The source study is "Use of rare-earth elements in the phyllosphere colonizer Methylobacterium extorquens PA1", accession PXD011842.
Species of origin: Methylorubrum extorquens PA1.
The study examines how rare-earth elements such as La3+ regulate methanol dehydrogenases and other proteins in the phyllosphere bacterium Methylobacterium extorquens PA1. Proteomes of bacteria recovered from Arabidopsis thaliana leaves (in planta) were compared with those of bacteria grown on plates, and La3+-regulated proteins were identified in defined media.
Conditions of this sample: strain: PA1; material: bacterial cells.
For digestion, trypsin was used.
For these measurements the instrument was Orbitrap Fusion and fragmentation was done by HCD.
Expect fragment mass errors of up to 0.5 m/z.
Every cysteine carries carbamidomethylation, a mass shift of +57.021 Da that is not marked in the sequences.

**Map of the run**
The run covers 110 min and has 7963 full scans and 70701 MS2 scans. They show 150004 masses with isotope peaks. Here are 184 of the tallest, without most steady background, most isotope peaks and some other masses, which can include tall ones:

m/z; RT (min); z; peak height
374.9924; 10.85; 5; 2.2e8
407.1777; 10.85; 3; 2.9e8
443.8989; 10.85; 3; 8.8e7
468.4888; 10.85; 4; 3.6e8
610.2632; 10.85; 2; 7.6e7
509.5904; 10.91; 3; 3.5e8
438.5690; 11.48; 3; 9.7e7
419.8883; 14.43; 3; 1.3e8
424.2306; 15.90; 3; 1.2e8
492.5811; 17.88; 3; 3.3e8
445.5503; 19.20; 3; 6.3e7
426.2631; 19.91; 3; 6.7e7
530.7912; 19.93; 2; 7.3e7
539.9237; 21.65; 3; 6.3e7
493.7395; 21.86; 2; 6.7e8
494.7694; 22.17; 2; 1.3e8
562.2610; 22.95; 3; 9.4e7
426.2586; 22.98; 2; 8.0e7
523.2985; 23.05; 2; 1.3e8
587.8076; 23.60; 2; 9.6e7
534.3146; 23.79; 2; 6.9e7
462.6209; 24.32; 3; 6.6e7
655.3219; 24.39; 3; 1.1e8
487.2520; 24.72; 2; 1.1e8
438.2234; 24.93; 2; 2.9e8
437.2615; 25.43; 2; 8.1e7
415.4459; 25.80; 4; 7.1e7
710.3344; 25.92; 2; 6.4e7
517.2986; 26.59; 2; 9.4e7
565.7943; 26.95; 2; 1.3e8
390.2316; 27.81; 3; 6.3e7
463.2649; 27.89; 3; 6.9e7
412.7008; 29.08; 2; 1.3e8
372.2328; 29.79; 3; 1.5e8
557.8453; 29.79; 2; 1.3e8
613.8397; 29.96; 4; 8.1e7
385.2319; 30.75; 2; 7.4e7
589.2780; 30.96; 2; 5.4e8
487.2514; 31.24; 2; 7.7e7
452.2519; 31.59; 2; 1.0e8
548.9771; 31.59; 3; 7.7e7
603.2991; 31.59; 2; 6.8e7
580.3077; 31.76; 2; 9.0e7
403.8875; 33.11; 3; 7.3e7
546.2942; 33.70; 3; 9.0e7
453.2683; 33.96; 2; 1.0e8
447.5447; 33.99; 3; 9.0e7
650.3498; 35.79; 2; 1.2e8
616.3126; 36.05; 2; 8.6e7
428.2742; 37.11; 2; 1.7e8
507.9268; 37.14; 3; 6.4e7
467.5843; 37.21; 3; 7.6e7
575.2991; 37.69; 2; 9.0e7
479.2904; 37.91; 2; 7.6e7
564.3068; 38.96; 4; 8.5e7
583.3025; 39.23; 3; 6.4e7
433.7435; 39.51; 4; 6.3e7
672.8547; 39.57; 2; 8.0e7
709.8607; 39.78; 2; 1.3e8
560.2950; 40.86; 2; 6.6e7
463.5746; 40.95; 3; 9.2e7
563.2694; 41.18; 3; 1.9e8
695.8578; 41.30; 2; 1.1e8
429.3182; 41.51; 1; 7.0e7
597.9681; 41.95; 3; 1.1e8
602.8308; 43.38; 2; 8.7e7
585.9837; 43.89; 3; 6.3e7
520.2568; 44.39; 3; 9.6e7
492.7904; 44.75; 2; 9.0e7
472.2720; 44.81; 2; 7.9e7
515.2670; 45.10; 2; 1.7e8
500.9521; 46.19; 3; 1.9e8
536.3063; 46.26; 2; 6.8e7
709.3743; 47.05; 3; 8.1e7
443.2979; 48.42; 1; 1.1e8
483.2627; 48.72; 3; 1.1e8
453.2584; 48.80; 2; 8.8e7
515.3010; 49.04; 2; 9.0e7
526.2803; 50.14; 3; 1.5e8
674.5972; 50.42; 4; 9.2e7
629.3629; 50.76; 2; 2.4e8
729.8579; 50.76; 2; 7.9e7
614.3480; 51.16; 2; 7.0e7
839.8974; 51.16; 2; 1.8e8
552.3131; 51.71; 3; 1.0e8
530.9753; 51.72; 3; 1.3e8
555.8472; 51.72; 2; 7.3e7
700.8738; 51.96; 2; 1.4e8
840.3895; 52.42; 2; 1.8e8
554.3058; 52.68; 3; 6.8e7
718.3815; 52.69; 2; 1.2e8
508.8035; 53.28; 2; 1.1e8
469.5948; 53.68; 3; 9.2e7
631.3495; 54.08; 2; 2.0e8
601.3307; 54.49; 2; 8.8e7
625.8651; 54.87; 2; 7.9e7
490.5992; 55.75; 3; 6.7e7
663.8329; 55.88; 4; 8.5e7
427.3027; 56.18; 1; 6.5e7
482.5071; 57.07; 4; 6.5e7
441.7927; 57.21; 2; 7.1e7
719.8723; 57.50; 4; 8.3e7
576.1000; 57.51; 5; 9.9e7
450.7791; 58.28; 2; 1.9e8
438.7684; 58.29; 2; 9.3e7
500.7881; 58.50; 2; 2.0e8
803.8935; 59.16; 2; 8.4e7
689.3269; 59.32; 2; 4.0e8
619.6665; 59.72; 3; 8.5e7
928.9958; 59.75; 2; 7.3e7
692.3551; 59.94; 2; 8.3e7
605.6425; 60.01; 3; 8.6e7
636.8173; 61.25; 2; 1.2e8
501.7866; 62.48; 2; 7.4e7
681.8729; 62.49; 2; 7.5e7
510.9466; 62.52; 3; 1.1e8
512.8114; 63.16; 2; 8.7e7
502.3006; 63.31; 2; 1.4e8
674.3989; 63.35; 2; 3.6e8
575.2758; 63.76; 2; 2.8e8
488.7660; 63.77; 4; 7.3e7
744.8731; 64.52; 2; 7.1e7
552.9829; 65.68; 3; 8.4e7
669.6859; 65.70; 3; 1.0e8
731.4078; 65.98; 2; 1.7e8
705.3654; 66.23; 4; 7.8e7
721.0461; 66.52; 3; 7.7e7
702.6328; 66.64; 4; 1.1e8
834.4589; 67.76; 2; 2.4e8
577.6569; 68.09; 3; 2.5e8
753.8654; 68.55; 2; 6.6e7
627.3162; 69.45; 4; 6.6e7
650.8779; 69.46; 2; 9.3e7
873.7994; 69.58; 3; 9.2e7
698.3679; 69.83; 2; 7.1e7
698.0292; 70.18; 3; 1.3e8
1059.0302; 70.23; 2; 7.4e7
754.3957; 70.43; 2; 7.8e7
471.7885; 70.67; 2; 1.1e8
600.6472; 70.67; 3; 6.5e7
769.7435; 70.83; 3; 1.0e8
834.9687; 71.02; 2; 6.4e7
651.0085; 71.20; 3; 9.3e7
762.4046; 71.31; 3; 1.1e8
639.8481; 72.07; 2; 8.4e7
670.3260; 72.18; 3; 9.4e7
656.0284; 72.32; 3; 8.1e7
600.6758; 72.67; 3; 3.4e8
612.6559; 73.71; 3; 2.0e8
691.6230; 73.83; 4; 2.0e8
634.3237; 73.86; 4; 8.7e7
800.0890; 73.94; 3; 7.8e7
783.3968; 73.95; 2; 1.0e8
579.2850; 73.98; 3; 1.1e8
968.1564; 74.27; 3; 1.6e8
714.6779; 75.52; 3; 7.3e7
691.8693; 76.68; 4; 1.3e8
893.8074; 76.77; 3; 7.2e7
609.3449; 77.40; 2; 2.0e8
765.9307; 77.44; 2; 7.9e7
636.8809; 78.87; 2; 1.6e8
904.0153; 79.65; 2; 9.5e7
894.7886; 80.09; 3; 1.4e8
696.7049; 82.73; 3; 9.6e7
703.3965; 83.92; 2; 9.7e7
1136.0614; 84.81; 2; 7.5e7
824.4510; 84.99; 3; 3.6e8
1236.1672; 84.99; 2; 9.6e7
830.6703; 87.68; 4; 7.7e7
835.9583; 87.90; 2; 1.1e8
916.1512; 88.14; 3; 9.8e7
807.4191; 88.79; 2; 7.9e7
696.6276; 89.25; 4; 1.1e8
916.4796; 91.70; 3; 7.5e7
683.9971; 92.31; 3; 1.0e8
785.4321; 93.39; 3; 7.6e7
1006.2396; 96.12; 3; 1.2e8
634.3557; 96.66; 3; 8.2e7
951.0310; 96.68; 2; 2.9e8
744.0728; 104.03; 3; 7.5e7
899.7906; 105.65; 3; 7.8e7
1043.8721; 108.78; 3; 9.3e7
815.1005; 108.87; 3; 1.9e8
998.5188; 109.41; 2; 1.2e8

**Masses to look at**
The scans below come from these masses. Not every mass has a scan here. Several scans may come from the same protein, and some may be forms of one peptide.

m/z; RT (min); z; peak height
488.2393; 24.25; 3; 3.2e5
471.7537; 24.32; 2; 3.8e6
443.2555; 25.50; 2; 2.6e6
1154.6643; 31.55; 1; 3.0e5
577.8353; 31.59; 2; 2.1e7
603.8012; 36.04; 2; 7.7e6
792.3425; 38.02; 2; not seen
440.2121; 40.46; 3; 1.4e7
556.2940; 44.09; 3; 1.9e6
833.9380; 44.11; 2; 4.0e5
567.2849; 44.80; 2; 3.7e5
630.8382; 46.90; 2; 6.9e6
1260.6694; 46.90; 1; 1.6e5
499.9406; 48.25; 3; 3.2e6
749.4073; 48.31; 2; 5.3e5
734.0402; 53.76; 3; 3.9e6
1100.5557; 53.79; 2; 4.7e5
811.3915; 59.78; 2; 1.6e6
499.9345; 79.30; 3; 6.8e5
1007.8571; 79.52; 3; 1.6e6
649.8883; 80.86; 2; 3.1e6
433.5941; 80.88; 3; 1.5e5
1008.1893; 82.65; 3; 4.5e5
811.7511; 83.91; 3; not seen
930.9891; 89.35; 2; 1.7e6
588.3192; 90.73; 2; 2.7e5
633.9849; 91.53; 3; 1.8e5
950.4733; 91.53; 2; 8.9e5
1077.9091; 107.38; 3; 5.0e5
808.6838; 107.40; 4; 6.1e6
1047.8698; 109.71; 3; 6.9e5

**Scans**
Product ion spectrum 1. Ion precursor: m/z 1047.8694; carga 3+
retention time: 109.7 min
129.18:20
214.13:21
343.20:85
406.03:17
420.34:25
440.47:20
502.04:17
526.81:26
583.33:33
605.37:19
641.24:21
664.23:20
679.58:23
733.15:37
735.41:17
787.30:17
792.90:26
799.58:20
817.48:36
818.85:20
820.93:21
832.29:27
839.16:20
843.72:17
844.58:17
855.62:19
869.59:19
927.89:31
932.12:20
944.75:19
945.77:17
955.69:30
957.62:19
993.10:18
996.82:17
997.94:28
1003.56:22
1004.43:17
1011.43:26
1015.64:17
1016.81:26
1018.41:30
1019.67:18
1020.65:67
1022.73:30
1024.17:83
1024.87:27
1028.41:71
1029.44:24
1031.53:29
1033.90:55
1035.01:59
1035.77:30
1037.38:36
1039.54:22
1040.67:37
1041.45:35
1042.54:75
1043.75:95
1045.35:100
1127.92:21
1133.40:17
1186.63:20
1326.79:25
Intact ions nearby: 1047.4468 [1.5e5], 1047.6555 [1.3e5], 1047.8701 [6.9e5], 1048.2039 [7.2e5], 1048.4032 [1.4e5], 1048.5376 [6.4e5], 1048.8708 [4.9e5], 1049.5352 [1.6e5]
Fragment annotation: {"y4": 420.34, "y5": 583.33, "y14²⁺": 844.58, "b2": 214.13, "b3": 343.20, "b7": 787.30, "b9": 1015.64, "b14²⁺": 792.90, "b17²⁺": 927.89, "y1-H2O": 129.18, "b6-NH3": 641.24}
Call: VNELTTEDIVKLVEVDGEEWLFYTATK
Confidence in the match: strong, 90%

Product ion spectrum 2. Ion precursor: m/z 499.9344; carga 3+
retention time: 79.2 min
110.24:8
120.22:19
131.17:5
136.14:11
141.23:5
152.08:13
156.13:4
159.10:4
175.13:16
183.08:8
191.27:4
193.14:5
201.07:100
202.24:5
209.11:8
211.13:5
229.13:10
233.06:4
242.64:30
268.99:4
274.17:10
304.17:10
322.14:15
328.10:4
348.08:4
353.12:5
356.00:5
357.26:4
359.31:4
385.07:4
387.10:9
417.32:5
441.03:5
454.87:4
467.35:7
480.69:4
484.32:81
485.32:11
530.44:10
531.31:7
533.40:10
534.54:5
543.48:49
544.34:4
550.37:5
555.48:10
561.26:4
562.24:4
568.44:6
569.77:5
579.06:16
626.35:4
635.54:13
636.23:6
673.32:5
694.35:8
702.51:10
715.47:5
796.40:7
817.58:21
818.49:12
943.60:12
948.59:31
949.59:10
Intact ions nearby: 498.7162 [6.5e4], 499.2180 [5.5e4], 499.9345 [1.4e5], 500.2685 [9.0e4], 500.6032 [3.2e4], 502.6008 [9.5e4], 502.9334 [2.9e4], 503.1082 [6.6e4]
Fragment annotation: {"y1": 175.13, "y2": 274.17, "y3": 387.10, "y4": 484.32, "y4²⁺": 242.64, "y5": 555.48, "y6": 702.51, "y7": 817.58, "y8": 948.59, "y9²⁺": 543.48, "y10²⁺": 579.06, "y11²⁺": 635.54, "b2": 229.13, "b5": 550.37, "b7": 796.40, "b8": 943.60, "y4-NH3": 467.35, "b2-H2O": 211.13, "a2": 201.07, "immonium H": 110.24, "immonium F": 120.22, "y4+i": 485.32, "y7+i": 818.49, "y8+i": 949.59}
Call: DILAHMDFAPIVR
Confidence in the match: very strong, 99%

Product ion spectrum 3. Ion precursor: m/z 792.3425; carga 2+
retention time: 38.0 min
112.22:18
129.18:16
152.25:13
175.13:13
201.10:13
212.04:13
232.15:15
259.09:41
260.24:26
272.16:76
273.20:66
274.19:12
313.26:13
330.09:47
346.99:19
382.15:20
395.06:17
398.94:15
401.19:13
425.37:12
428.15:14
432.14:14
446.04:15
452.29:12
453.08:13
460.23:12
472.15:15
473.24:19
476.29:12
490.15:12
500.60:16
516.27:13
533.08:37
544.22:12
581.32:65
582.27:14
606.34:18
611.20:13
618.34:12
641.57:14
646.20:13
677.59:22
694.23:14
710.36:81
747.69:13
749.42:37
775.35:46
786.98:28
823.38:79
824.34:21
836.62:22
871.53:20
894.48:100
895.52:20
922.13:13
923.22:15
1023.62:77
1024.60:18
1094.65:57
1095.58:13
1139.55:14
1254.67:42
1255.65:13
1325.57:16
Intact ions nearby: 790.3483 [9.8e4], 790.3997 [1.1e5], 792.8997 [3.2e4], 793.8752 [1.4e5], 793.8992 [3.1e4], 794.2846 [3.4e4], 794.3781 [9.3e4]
Fragment annotation: {"y1": 175.13, "y3": 395.06, "y5": 581.32, "y6": 710.36, "y7": 823.38, "y8": 894.48, "y9": 1023.62, "y10": 1094.65, "y11": 1254.67, "y12": 1325.57, "b3": 259.09, "b4": 330.09, "b5": 490.15, "b4-NH3": 313.26, "b5-H2O": 472.15, "b5-NH3": 473.24, "b6-NH3": 544.22, "y5+i": 582.27, "y7+i": 824.34, "y8+i": 895.52, "y9+i": 1024.60, "y10+i": 1095.58, "y11+i": 1255.65}
Call: SGNACAEALEGEGYR
Confidence in the match: very strong, 99%

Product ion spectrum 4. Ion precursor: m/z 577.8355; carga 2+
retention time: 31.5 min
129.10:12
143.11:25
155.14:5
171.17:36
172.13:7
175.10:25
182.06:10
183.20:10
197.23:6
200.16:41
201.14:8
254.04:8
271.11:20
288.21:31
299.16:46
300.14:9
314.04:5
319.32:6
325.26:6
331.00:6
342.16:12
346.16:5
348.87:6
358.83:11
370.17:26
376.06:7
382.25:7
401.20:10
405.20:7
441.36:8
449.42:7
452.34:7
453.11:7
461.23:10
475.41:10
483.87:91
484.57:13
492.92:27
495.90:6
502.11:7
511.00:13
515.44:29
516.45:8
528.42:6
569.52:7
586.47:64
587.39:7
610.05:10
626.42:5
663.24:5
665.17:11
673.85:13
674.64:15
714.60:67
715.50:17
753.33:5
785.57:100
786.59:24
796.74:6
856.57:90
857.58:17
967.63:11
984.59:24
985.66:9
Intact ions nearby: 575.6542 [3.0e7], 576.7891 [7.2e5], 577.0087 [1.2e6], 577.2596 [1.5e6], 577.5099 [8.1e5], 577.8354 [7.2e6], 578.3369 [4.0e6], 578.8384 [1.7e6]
Fragment annotation: {"y1": 175.10, "y2": 288.21, "y3": 401.20, "y4": 515.44, "y5": 586.47, "y6": 714.60, "y7": 785.57, "y8": 856.57, "y9": 984.59, "y9²⁺": 492.92, "y10²⁺": 528.42, "b2": 171.17, "b3": 299.16, "b4": 370.17, "b5": 441.36, "y9-NH3": 967.63, "a2": 143.11, "a4": 342.16, "a3 or y2-NH3": 271.11, "y4+i": 516.45, "y5+i": 587.39, "y6+i": 715.50, "y7+i": 786.59, "y8+i": 857.58, "y9+i": 985.66}
Call: VAQAAQANLIR
Confidence in the match: very strong, 99%

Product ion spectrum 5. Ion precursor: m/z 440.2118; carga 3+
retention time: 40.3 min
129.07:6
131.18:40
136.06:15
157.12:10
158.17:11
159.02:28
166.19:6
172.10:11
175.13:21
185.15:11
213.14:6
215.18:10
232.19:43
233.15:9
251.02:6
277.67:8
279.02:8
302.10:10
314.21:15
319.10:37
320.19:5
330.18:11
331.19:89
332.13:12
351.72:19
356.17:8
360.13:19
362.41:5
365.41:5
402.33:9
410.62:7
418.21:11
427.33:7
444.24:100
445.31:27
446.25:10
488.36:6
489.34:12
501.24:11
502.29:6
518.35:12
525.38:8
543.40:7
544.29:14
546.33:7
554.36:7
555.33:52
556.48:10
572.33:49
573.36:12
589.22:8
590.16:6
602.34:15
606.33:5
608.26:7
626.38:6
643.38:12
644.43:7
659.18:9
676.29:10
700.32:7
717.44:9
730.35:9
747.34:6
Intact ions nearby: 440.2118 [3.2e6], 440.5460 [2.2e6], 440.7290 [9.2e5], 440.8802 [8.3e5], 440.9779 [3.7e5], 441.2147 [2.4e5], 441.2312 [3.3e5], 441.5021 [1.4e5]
Fragment annotation: none made
Call: no confident match

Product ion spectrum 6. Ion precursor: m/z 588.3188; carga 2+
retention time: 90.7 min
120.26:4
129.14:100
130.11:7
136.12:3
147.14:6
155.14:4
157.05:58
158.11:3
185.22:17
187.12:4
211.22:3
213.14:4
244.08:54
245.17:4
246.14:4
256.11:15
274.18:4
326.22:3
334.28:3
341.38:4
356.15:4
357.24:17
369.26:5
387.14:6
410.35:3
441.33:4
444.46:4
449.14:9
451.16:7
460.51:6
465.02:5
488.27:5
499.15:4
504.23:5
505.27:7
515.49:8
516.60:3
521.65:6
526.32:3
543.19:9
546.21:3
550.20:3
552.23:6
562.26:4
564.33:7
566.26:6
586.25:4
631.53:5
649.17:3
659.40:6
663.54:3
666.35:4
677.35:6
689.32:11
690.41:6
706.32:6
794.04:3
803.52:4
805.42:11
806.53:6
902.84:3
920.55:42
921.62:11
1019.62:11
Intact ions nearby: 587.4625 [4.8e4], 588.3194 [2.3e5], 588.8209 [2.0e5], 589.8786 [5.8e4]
Fragment annotation: {"y1": 147.14, "y2": 244.08, "y3": 357.24, "y7": 805.42, "y8": 920.55, "y9": 1019.62, "b1": 157.05, "b2": 256.11, "b5": 543.19, "b6": 706.32, "a1": 129.14, "immonium Y": 136.12, "y7+i": 806.53, "y8+i": 921.62}
Call: (+43.01)-IVDDGYLLPK
Confidence in the match: strong, 85%

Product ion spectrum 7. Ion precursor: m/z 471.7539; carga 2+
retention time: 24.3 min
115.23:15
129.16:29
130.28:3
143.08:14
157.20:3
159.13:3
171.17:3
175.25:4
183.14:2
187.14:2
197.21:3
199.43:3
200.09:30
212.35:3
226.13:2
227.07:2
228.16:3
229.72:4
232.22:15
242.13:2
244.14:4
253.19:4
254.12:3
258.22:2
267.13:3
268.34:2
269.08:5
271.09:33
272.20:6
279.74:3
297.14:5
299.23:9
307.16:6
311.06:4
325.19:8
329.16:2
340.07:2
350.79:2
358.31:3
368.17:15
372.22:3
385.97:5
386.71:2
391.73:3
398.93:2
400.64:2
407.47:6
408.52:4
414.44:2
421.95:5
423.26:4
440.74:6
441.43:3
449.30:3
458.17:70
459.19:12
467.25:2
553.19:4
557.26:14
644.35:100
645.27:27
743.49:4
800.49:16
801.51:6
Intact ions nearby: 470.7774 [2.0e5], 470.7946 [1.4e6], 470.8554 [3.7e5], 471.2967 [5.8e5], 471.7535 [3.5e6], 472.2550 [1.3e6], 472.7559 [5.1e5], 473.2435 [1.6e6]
Fragment annotation: {"y1": 175.25, "y2": 232.22, "y4": 458.17, "y5": 557.26, "y6": 644.35, "y7": 743.49, "y8": 800.49, "b2": 143.08, "b3": 200.09, "b4": 299.23, "b5-H2O": 368.17, "b6-H2O": 467.25, "a2": 115.23, "a4": 271.09, "y4+i": 459.19, "y6+i": 645.27, "y8+i": 801.51}
Call: AAGVSVPEGR
Confidence in the match: very strong, 99%

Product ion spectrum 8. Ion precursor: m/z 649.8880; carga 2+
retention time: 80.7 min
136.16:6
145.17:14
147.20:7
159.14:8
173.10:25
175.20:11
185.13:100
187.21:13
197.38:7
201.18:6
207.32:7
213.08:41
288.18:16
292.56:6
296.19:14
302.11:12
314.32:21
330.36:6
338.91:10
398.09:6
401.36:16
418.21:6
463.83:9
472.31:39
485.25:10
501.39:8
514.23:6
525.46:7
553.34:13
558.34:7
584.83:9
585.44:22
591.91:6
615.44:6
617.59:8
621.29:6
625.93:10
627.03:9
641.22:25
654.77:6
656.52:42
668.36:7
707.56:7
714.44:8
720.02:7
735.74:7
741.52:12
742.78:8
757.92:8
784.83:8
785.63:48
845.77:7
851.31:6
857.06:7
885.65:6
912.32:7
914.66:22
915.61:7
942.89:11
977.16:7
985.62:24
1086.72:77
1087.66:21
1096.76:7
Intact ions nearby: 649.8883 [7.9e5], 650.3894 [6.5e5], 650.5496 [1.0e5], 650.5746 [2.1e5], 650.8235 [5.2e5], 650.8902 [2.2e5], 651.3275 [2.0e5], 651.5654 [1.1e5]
Fragment annotation: {"y1": 175.20, "y2": 288.18, "y3": 401.36, "y4": 472.31, "y5": 585.44, "y6": 656.52, "y7": 785.63, "y8": 914.66, "y9": 985.62, "y10": 1086.72, "b2": 213.08, "b3": 314.32, "b5": 514.23, "b7": 714.44, "b3-H2O": 296.19, "a2": 185.13, "a6": 615.44, "a11": 1096.76, "p-H2O²⁺": 641.22, "y8+i": 915.61, "y10+i": 1087.66}
Call: VITAEEAIALIR
Confidence in the match: very strong, 99%

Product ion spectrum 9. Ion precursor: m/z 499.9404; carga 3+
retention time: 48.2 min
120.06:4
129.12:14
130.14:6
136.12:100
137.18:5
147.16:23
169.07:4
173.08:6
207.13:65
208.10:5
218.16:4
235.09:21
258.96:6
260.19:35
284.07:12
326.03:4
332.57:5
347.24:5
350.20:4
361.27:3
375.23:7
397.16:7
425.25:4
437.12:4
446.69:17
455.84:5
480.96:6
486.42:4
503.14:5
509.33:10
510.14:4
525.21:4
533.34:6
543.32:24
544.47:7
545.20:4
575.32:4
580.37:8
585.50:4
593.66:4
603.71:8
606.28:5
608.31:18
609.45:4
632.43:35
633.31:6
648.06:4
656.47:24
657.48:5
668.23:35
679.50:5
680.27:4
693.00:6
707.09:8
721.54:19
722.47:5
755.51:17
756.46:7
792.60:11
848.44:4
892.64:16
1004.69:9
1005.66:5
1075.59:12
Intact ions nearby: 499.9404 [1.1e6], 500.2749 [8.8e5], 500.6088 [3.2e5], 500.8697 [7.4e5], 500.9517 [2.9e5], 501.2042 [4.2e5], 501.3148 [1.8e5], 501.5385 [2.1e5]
Fragment annotation: {"y1": 147.16, "y2": 260.19, "y3": 375.23, "y5": 543.32, "y6": 656.47, "y7": 755.51, "y8": 892.64, "y8²⁺": 446.69, "y11²⁺": 575.32, "y13²⁺": 632.43, "y14²⁺": 668.23, "b2": 235.09, "b7": 606.28, "y1-H2O": 129.12, "y10-NH3": 1075.59, "a2": 207.13, "immonium Y": 136.12, "y5+i": 544.47, "y6+i": 657.48, "y7+i": 756.46}
Call: YAGGGSIHVLPADLK
Confidence in the match: very strong, 99%

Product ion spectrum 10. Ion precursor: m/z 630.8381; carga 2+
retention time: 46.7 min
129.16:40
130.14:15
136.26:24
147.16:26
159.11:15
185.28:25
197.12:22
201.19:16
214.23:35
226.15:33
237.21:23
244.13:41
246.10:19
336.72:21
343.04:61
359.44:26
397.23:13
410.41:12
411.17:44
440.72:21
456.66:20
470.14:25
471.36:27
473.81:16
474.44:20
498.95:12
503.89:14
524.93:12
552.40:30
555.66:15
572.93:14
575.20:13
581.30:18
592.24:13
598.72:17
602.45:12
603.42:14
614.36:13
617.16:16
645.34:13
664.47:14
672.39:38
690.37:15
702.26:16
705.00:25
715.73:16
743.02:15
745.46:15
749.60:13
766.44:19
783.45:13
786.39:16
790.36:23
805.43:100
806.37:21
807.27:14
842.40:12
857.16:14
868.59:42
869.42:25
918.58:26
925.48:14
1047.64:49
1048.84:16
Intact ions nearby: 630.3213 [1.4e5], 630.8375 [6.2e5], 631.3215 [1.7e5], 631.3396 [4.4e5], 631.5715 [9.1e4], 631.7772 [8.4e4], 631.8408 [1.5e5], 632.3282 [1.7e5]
Fragment annotation: {"y1": 147.16, "y2": 246.10, "y3": 359.44, "y4": 474.44, "y5": 603.42, "y7": 805.43, "y8": 918.58, "y9": 1047.64, "b2": 214.23, "b3": 343.04, "y1-H2O": 129.16, "b2-NH3": 197.12, "y7+i": 806.37}
Call: VNELTTEDIVK
Confidence in the match: very strong, 99%

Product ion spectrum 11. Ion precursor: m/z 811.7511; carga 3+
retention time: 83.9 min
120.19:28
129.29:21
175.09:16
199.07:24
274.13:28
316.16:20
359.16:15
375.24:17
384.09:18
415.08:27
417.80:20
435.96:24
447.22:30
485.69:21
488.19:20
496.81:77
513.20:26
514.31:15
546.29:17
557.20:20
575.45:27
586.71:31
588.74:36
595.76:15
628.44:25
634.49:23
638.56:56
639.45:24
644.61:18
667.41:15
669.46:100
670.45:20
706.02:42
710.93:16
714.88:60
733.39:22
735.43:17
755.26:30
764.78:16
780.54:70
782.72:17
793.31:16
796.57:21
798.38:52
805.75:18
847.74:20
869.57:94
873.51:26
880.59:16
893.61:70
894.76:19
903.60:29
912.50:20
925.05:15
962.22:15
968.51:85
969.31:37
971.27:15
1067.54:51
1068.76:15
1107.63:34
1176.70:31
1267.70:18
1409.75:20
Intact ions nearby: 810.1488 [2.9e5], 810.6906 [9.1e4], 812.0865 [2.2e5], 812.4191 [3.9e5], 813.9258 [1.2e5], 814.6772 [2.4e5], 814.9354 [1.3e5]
Fragment annotation: none made
Call: none found

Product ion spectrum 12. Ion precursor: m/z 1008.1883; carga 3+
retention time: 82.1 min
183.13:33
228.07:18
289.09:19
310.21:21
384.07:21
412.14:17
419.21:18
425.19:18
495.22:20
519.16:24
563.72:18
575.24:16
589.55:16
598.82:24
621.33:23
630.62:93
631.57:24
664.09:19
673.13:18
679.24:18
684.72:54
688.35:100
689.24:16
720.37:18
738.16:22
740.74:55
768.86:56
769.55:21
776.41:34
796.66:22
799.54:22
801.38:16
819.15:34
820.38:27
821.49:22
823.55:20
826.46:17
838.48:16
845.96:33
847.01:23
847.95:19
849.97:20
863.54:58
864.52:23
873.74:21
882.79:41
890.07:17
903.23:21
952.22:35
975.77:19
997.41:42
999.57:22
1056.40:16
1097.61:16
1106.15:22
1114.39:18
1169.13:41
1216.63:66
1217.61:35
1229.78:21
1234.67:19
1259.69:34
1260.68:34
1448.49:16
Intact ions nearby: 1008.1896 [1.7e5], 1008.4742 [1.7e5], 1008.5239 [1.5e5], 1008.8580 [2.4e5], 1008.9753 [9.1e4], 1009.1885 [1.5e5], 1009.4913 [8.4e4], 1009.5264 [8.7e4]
Fragment annotation: {"y4": 519.16, "y7": 776.41, "y8": 863.54, "y12": 1259.69, "y12²⁺": 630.62, "b2": 228.07, "b5": 575.24, "b6": 688.35, "b9": 997.41, "b14²⁺": 740.74, "b15²⁺": 768.86, "b18²⁺": 882.79, "b12-H2O": 1234.67, "b18-H2O²⁺": 873.74, "y12+i": 1260.68}
Call: RAAFELPPN(+0.98)GVVNLGVGAPEGISSVANEEK
Confidence in the match: moderate, 80%

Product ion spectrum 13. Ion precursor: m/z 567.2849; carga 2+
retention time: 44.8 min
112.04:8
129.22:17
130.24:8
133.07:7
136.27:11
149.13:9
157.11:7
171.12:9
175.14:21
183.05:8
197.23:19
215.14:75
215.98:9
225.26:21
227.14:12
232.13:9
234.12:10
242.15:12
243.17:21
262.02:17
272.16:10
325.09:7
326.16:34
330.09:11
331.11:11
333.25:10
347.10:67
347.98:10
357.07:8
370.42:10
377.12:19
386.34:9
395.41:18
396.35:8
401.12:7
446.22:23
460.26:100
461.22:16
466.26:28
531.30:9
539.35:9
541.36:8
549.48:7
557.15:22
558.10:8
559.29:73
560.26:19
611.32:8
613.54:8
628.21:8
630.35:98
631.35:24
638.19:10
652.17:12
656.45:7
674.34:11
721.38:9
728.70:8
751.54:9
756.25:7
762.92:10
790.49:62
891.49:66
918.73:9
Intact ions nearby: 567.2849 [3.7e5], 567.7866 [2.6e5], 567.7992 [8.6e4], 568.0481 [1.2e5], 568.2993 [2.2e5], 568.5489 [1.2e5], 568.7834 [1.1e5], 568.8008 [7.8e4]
Fragment annotation: {"y1": 175.14, "y3": 347.10, "y4": 460.26, "y5": 559.29, "y6": 630.35, "y7": 790.49, "y8": 891.49, "y8²⁺": 446.22, "b2": 243.17, "b6": 674.34, "y1-H2O": 157.11, "y2-H2O": 272.16, "y5-H2O": 541.36, "b3-H2O": 326.16, "b6-H2O": 656.45, "a2": 215.14, "y4+i": 461.22, "y5+i": 560.26, "y6+i": 631.35}
Call: ELTCAVLGDR
Confidence in the match: very strong, 99%

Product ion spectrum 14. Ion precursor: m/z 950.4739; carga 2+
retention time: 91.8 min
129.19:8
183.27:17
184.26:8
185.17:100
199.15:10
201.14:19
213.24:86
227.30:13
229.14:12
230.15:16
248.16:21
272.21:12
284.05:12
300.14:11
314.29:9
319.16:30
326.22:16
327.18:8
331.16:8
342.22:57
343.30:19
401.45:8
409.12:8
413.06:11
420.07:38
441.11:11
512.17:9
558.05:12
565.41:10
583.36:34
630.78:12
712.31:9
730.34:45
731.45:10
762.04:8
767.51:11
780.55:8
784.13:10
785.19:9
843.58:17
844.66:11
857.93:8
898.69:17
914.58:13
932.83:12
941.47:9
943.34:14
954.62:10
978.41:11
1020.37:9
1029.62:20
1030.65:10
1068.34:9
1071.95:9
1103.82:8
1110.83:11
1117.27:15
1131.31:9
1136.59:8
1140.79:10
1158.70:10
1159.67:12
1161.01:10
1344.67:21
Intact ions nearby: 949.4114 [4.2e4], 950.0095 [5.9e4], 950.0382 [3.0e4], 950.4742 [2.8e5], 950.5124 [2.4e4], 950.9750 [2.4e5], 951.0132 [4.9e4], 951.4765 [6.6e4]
Fragment annotation: {"y2": 248.16, "y3": 319.16, "y4": 420.07, "y5": 583.36, "y6": 730.34, "y7": 843.58, "y8": 1029.62, "y9": 1158.70, "y11": 1344.67, "b2": 213.24, "b3": 342.22, "b4": 441.11, "y1-H2O": 129.19, "y2-H2O": 230.15, "y5-H2O": 565.41, "y6-H2O": 712.31, "a2": 185.17, "a3": 314.29, "p-H2O²⁺": 941.47, "y6+i": 731.45, "y7+i": 844.66, "y8+i": 1030.65}
Call: LVEVDGEEWLFYTATK
Confidence in the match: very strong, 99%

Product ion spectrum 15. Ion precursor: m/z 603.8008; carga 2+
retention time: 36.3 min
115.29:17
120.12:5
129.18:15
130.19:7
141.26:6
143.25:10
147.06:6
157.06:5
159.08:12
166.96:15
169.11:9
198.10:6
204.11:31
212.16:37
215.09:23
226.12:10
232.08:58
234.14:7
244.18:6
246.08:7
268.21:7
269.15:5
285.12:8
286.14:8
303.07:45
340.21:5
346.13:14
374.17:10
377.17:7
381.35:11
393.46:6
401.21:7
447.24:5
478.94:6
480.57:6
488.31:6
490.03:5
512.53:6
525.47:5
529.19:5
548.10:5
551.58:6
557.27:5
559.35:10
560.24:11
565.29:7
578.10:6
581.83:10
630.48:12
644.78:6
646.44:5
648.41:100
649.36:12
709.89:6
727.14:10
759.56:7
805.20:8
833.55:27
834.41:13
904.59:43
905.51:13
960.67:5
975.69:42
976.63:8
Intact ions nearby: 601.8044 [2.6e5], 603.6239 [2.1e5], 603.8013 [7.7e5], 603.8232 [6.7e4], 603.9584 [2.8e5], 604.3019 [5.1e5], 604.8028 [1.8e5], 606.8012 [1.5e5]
Fragment annotation: {"y1": 147.06, "y2": 234.14, "y3": 381.35, "y6": 648.41, "y8": 833.55, "y9": 904.59, "y10": 975.69, "y10²⁺": 488.31, "b2": 232.08, "b3": 303.07, "b4": 374.17, "b6": 559.35, "y1-H2O": 129.18, "y6-H2O": 630.48, "y7-NH3": 759.56, "b2-NH3": 215.09, "b3-H2O": 285.12, "a2": 204.11, "immonium F": 120.12, "y6+i": 649.36, "y8+i": 834.41, "y9+i": 905.51, "y10+i": 976.63}
Call: ACAAGQPGLFSK
Confidence in the match: very strong, 99%

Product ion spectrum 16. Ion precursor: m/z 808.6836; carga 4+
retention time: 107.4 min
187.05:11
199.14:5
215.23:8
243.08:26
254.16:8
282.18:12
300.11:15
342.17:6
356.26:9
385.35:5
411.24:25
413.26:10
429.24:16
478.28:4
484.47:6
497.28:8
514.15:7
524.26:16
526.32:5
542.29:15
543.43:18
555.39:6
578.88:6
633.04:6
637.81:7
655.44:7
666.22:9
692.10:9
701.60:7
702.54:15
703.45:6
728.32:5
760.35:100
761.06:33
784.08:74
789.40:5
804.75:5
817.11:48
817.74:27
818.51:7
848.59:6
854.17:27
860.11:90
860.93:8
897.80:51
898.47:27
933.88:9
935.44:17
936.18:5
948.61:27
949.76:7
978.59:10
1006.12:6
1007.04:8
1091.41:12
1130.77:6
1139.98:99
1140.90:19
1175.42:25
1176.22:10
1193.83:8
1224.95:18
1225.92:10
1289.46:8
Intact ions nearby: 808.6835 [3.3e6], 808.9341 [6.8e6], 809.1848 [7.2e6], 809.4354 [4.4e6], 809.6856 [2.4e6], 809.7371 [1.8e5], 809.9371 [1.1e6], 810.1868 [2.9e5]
Compared with scan 2, the neutral mass is about 1733.92 Da heavier. Shared peaks include scan 2's y4, y5, y6, y9²⁺ and y10²⁺.
Fragment annotation: {"y4": 484.47, "y5": 555.39, "y6": 702.54, "y9²⁺": 543.43, "y10²⁺": 578.88, "y12²⁺": 692.10, "y16³⁺": 633.04, "y17²⁺": 1006.12, "y19²⁺": 1091.41, "y20²⁺": 1139.98, "y20³⁺": 760.35, "y21²⁺": 1175.42, "y21³⁺": 784.08, "y22²⁺": 1224.95, "y22³⁺": 817.11, "y23²⁺": 1289.46, "y23³⁺": 860.11, "y24³⁺": 897.80, "y25³⁺": 935.44, "y26³⁺": 978.59, "b2": 187.05, "b3": 300.11, "b4": 429.24, "b4²⁺": 215.23, "b5": 542.29, "b6": 655.44, "y20-H2O²⁺": 1130.77, "b3-H2O": 282.18, "b4-H2O": 411.24, "b5-H2O": 524.26, "y8 or y16²⁺": 948.61, "y6+i": 703.45}
Call: EGLELIEVAPGIDIERDILAHMDFAPIVR
Confidence in the match: very strong, 99%

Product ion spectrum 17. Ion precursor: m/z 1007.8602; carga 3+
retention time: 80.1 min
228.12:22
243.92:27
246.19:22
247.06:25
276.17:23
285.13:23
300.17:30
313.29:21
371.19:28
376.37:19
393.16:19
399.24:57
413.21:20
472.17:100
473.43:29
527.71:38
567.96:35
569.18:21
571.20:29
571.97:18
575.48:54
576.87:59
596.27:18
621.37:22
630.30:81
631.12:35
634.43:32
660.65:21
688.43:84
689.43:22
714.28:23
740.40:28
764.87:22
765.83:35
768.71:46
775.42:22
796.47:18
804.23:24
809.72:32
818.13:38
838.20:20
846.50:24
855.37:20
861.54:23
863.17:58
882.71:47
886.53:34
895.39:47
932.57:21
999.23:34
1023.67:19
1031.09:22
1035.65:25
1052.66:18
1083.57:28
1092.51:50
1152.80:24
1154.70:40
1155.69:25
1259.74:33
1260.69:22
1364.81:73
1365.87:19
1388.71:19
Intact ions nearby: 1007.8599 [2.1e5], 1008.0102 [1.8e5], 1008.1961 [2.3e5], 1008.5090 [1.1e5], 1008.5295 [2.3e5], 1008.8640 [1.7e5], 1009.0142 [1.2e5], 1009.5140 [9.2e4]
Fragment annotation: {"y2": 276.17, "y12": 1259.74, "b2": 228.12, "b5": 575.48, "b6": 688.43, "b10²⁺": 527.71, "b11": 1152.80, "b11²⁺": 576.87, "b14²⁺": 740.40, "b15²⁺": 768.71, "b16²⁺": 818.13, "b21²⁺": 1023.67, "b10-H2O": 1035.65, "b28-H2O²⁺": 1364.81, "b17²⁺ or y8-NH3": 846.50, "y12+i": 1260.69}
Call: RAAFELPPNGVVNLGVGAPEGISSVANEEK
Confidence in the match: very strong, 99%

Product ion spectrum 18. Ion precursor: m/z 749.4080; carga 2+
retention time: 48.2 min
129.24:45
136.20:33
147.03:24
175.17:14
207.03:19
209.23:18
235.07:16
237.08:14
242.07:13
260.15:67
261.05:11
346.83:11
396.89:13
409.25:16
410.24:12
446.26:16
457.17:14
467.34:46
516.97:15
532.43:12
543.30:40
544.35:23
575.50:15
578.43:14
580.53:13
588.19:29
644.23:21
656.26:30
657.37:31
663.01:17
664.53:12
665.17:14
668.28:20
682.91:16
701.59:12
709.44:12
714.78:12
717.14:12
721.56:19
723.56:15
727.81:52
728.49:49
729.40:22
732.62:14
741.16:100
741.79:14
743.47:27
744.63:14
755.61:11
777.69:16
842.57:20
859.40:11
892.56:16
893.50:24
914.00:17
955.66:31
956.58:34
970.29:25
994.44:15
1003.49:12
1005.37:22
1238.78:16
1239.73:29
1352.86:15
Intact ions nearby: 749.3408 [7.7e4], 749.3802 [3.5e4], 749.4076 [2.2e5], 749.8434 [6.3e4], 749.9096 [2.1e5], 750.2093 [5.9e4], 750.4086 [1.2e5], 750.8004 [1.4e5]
The same neutral mass as scan 9, in a different charge state and at about the same time. Shared peaks include that scan's b2, y1, y2, y5, y6, y7, y8 and y11²⁺.
Fragment annotation: {"y1": 147.03, "y2": 260.15, "y4": 446.26, "y5": 543.30, "y6": 656.26, "y7": 755.61, "y8": 892.56, "y9": 1005.37, "y11²⁺": 575.50, "b2": 235.07, "b8": 743.47, "b9": 842.57, "b10": 955.66, "b13": 1238.78, "y1-H2O": 129.24, "y2-H2O": 242.07, "b7-H2O": 588.19, "a2": 207.03, "b8+i": 744.63}
Call: YAGGGSIHVLPADLK
Confidence in the match: very strong, 99%

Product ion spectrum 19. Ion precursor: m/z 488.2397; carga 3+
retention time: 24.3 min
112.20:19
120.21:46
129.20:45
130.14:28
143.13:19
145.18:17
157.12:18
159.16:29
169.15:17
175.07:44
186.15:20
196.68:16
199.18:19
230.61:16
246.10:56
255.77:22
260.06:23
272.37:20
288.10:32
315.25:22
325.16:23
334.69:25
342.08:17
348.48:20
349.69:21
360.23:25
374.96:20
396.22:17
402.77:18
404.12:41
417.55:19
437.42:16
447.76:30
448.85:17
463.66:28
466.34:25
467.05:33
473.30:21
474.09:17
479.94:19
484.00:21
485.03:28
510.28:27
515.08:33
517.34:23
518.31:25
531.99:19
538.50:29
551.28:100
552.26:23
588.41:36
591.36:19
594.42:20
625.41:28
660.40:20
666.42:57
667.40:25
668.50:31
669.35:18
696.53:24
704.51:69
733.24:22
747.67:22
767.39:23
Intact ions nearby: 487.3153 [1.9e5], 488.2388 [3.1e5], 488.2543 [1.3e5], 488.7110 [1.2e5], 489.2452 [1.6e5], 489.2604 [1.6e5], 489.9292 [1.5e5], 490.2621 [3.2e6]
Fragment annotation: {"y1": 175.07, "y3": 404.12, "y4": 551.28, "y5": 666.42, "y6": 767.39, "b3": 186.15, "b4": 342.08, "b6": 538.50, "b7": 625.41, "b8": 696.53, "y1-H2O": 157.12, "immonium F": 120.21, "y4+i": 552.26, "y5+i": 667.40}
Call: GGARPVSATDFNDR
Confidence in the match: very strong, 99%

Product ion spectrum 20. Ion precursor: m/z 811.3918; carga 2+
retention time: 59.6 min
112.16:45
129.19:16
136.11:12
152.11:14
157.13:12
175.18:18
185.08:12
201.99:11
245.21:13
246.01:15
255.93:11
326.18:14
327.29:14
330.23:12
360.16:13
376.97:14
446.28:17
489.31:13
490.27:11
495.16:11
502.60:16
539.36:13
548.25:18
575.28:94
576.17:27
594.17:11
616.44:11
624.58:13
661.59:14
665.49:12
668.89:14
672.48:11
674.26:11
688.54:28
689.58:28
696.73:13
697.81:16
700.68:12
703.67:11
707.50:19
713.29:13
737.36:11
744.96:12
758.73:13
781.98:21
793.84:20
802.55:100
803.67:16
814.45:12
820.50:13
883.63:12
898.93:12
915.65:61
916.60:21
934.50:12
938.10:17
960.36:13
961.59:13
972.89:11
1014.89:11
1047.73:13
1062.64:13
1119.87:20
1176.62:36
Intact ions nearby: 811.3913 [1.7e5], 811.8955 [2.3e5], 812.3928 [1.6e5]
Fragment annotation: {"y1": 175.18, "y3": 360.16, "y5": 575.28, "y6": 688.54, "y8": 915.65, "y9": 1062.64, "y10": 1119.87, "y11": 1176.62, "y12²⁺": 668.89, "b4": 446.28, "b7": 707.50, "b8": 820.50, "b9": 934.50, "b10": 1047.73, "y1-H2O": 157.13, "y5+i": 576.17}
Call: LN(+0.98)GCGGFINISQNAR
Confidence in the match: very strong, 98%

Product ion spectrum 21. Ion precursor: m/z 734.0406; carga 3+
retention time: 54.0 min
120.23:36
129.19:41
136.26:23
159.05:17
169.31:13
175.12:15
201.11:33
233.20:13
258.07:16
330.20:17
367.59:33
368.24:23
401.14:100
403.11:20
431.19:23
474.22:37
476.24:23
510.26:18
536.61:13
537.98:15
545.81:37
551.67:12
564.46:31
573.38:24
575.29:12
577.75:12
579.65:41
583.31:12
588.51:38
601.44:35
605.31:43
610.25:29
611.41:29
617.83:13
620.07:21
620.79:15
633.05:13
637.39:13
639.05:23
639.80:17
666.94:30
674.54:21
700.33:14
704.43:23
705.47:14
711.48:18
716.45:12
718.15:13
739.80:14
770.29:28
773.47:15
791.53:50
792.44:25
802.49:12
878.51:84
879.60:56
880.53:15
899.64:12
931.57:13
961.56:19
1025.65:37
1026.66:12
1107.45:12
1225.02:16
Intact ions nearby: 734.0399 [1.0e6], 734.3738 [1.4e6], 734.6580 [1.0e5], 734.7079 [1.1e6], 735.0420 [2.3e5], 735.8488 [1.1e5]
Fragment annotation: {"y1": 175.12, "y3": 403.11, "y4": 474.22, "y5": 637.39, "y7": 791.53, "y8": 878.51, "y9": 1025.65, "y11²⁺": 620.79, "b4": 476.24, "b5": 605.31, "b6": 704.43, "b9²⁺": 537.98, "b10²⁺": 588.51, "b16²⁺": 899.64, "y6-H2O": 716.45, "b10-H2O²⁺": 579.65, "y7-H2O or b14-H2O²⁺": 773.47, "immonium F": 120.23, "immonium Y": 136.26, "y7+i": 792.44, "y8+i": 879.60, "y9+i": 1026.66}
Call: KFVTEVQQNTFSGPYAVER
Confidence in the match: very strong, 99%

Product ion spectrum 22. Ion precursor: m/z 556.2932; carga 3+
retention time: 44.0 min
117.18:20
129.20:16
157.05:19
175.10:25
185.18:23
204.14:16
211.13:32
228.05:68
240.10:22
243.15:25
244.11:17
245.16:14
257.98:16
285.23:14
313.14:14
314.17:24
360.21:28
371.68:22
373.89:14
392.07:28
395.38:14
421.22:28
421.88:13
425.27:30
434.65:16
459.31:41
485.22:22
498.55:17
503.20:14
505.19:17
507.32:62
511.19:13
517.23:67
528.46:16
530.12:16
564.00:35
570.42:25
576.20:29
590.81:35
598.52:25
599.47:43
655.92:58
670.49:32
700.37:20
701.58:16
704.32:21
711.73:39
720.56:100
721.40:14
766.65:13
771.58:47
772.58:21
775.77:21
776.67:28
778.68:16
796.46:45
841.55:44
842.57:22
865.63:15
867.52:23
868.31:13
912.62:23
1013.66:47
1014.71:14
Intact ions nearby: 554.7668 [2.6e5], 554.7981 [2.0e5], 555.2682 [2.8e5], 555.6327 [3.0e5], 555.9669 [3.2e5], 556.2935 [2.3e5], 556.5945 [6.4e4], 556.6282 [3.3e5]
Fragment annotation: {"y1": 175.10, "y3": 392.07, "y4": 505.19, "y5": 576.20, "y6": 704.32, "y7²⁺": 421.22, "y9²⁺": 507.32, "y10²⁺": 564.00, "y11²⁺": 599.47, "y12²⁺": 655.92, "y13²⁺": 720.56, "b2": 228.05, "y1-H2O": 157.05}
Call: VQELALTAHQALGCR
Confidence in the match: very strong, 99%

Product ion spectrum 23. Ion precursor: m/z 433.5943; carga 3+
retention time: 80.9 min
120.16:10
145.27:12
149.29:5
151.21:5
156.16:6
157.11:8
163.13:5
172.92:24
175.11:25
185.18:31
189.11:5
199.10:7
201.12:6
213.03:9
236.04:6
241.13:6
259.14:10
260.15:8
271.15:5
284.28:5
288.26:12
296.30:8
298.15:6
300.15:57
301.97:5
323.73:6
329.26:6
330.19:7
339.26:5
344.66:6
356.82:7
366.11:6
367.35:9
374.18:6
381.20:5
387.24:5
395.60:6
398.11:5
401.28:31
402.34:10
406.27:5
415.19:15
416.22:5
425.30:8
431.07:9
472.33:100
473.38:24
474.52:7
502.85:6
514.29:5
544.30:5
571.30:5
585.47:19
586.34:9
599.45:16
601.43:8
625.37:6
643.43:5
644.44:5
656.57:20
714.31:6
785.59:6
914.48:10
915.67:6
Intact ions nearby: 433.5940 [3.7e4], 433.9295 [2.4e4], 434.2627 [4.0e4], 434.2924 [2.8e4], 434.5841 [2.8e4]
The same neutral mass as scan 8, in a different charge state and at about the same time. Recurring here: that scan's y1, y2, y3, y4, y5, y6, y7 and y8.
Fragment annotation: {"y1": 175.11, "y2": 288.26, "y3": 401.28, "y4": 472.33, "y5": 585.47, "y6": 656.57, "y7": 785.59, "y8": 914.48, "b2": 213.03, "b5": 514.29, "b6": 643.43, "b7": 714.31, "y1-H2O": 157.11, "y2-NH3": 271.15, "b3-H2O": 296.30, "b4-H2O": 367.35, "b6-H2O": 625.37, "a2": 185.18, "y3+i": 402.34, "y4+i": 473.38, "y5+i": 586.34, "y8+i": 915.67}
Call: VITAEEAIALIR
Confidence in the match: very strong, 99%

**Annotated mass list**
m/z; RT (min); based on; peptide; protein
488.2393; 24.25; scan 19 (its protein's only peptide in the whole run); GGARPVSATDFNDR; Uncharacterized protein (A0A2N9APE9) (rests on one peptide)
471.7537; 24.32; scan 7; AAGVSVPEGR; ddl
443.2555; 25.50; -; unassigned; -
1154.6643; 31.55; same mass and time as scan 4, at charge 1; VAQAAQANLIR; Acyl CoA:acetate/3-ketoacid CoA transferase (A0A1P8QV87)
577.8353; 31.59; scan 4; VAQAAQANLIR; Acyl CoA:acetate/3-ketoacid CoA transferase (A0A1P8QV87)
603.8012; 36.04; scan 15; ACAAGQPGLFSK; Acyl CoA:acetate/3-ketoacid CoA transferase (A0A1P8QV87)
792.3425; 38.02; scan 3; SGNACAEALEGEGYR; ddl
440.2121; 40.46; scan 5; unassigned; -
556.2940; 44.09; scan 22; VQELALTAHQALGCR; ddl
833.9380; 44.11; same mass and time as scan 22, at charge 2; VQELALTAHQALGCR; ddl
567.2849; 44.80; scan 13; ELTCAVLGDR; ddl
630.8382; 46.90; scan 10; VNELTTEDIVK; Acyl CoA:acetate/3-ketoacid CoA transferase (A0A1P8QV87)
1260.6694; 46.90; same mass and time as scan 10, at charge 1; VNELTTEDIVK; Acyl CoA:acetate/3-ketoacid CoA transferase (A0A1P8QV87)
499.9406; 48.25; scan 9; YAGGGSIHVLPADLK; ddl
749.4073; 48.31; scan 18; YAGGGSIHVLPADLK; ddl
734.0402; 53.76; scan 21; KFVTEVQQNTFSGPYAVER; Acyl CoA:acetate/3-ketoacid CoA transferase (A0A1P8QV87)
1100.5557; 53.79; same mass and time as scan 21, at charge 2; KFVTEVQQNTFSGPYAVER; Acyl CoA:acetate/3-ketoacid CoA transferase (A0A1P8QV87)
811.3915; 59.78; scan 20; LN(+0.98)GCGGFINISQNAR; Acyl CoA:acetate/3-ketoacid CoA transferase (A0A1P8QV87)
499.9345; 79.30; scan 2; DILAHMDFAPIVR; Acyl CoA:acetate/3-ketoacid CoA transferase (A0A1P8QV87)
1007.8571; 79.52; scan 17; RAAFELPPNGVVNLGVGAPEGISSVANEEK; Acyl CoA:acetate/3-ketoacid CoA transferase (A0A1P8QV87)
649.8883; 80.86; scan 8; VITAEEAIALIR; Acyl CoA:acetate/3-ketoacid CoA transferase (A0A1P8QV87)
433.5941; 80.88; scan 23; VITAEEAIALIR; Acyl CoA:acetate/3-ketoacid CoA transferase (A0A1P8QV87)
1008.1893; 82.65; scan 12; RAAFELPPN(+0.98)GVVNLGVGAPEGISSVANEEK (uncertain); Acyl CoA:acetate/3-ketoacid CoA transferase (A0A1P8QV87), if the peptide is right
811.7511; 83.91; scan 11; unassigned; -
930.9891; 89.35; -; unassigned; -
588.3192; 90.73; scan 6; (+43.01)-IVDDGYLLPK; Acyl CoA:acetate/3-ketoacid CoA transferase (A0A1P8QV87)
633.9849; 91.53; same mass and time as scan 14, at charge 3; LVEVDGEEWLFYTATK; Acyl CoA:acetate/3-ketoacid CoA transferase (A0A1P8QV87)
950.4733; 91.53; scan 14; LVEVDGEEWLFYTATK; Acyl CoA:acetate/3-ketoacid CoA transferase (A0A1P8QV87)
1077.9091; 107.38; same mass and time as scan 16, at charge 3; EGLELIEVAPGIDIERDILAHMDFAPIVR; Acyl CoA:acetate/3-ketoacid CoA transferase (A0A1P8QV87)
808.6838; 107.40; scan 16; EGLELIEVAPGIDIERDILAHMDFAPIVR; Acyl CoA:acetate/3-ketoacid CoA transferase (A0A1P8QV87)
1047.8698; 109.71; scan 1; VNELTTEDIVKLVEVDGEEWLFYTATK; Acyl CoA:acetate/3-ketoacid CoA transferase (A0A1P8QV87)

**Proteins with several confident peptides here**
- Scans 1, 2, 4, 6, 8, 10, 14, 15, 16, 17, 20, 21 and 23: 12 peptides of Acyl CoA:acetate/3-ketoacid CoA transferase (KEC54_11815, A0A1P8QV87, Methylorubrum extorquens). These scans cover residues 6-17, 92-102, 117-128, 144-170, 219-228, 285-314, 387-401, 433-451 and 469-497 of its 660 residues. Scan 12 may belong here too.
- Scans 3, 7, 9, 13, 18 and 22: 5 peptides of D-alanine--D-alanine ligase (ddl, A9VWV8, Methylorubrum extorquens). These scans cover residues 22-36, 106-115, 180-189, 210-224 and 231-245 of its 307 residues.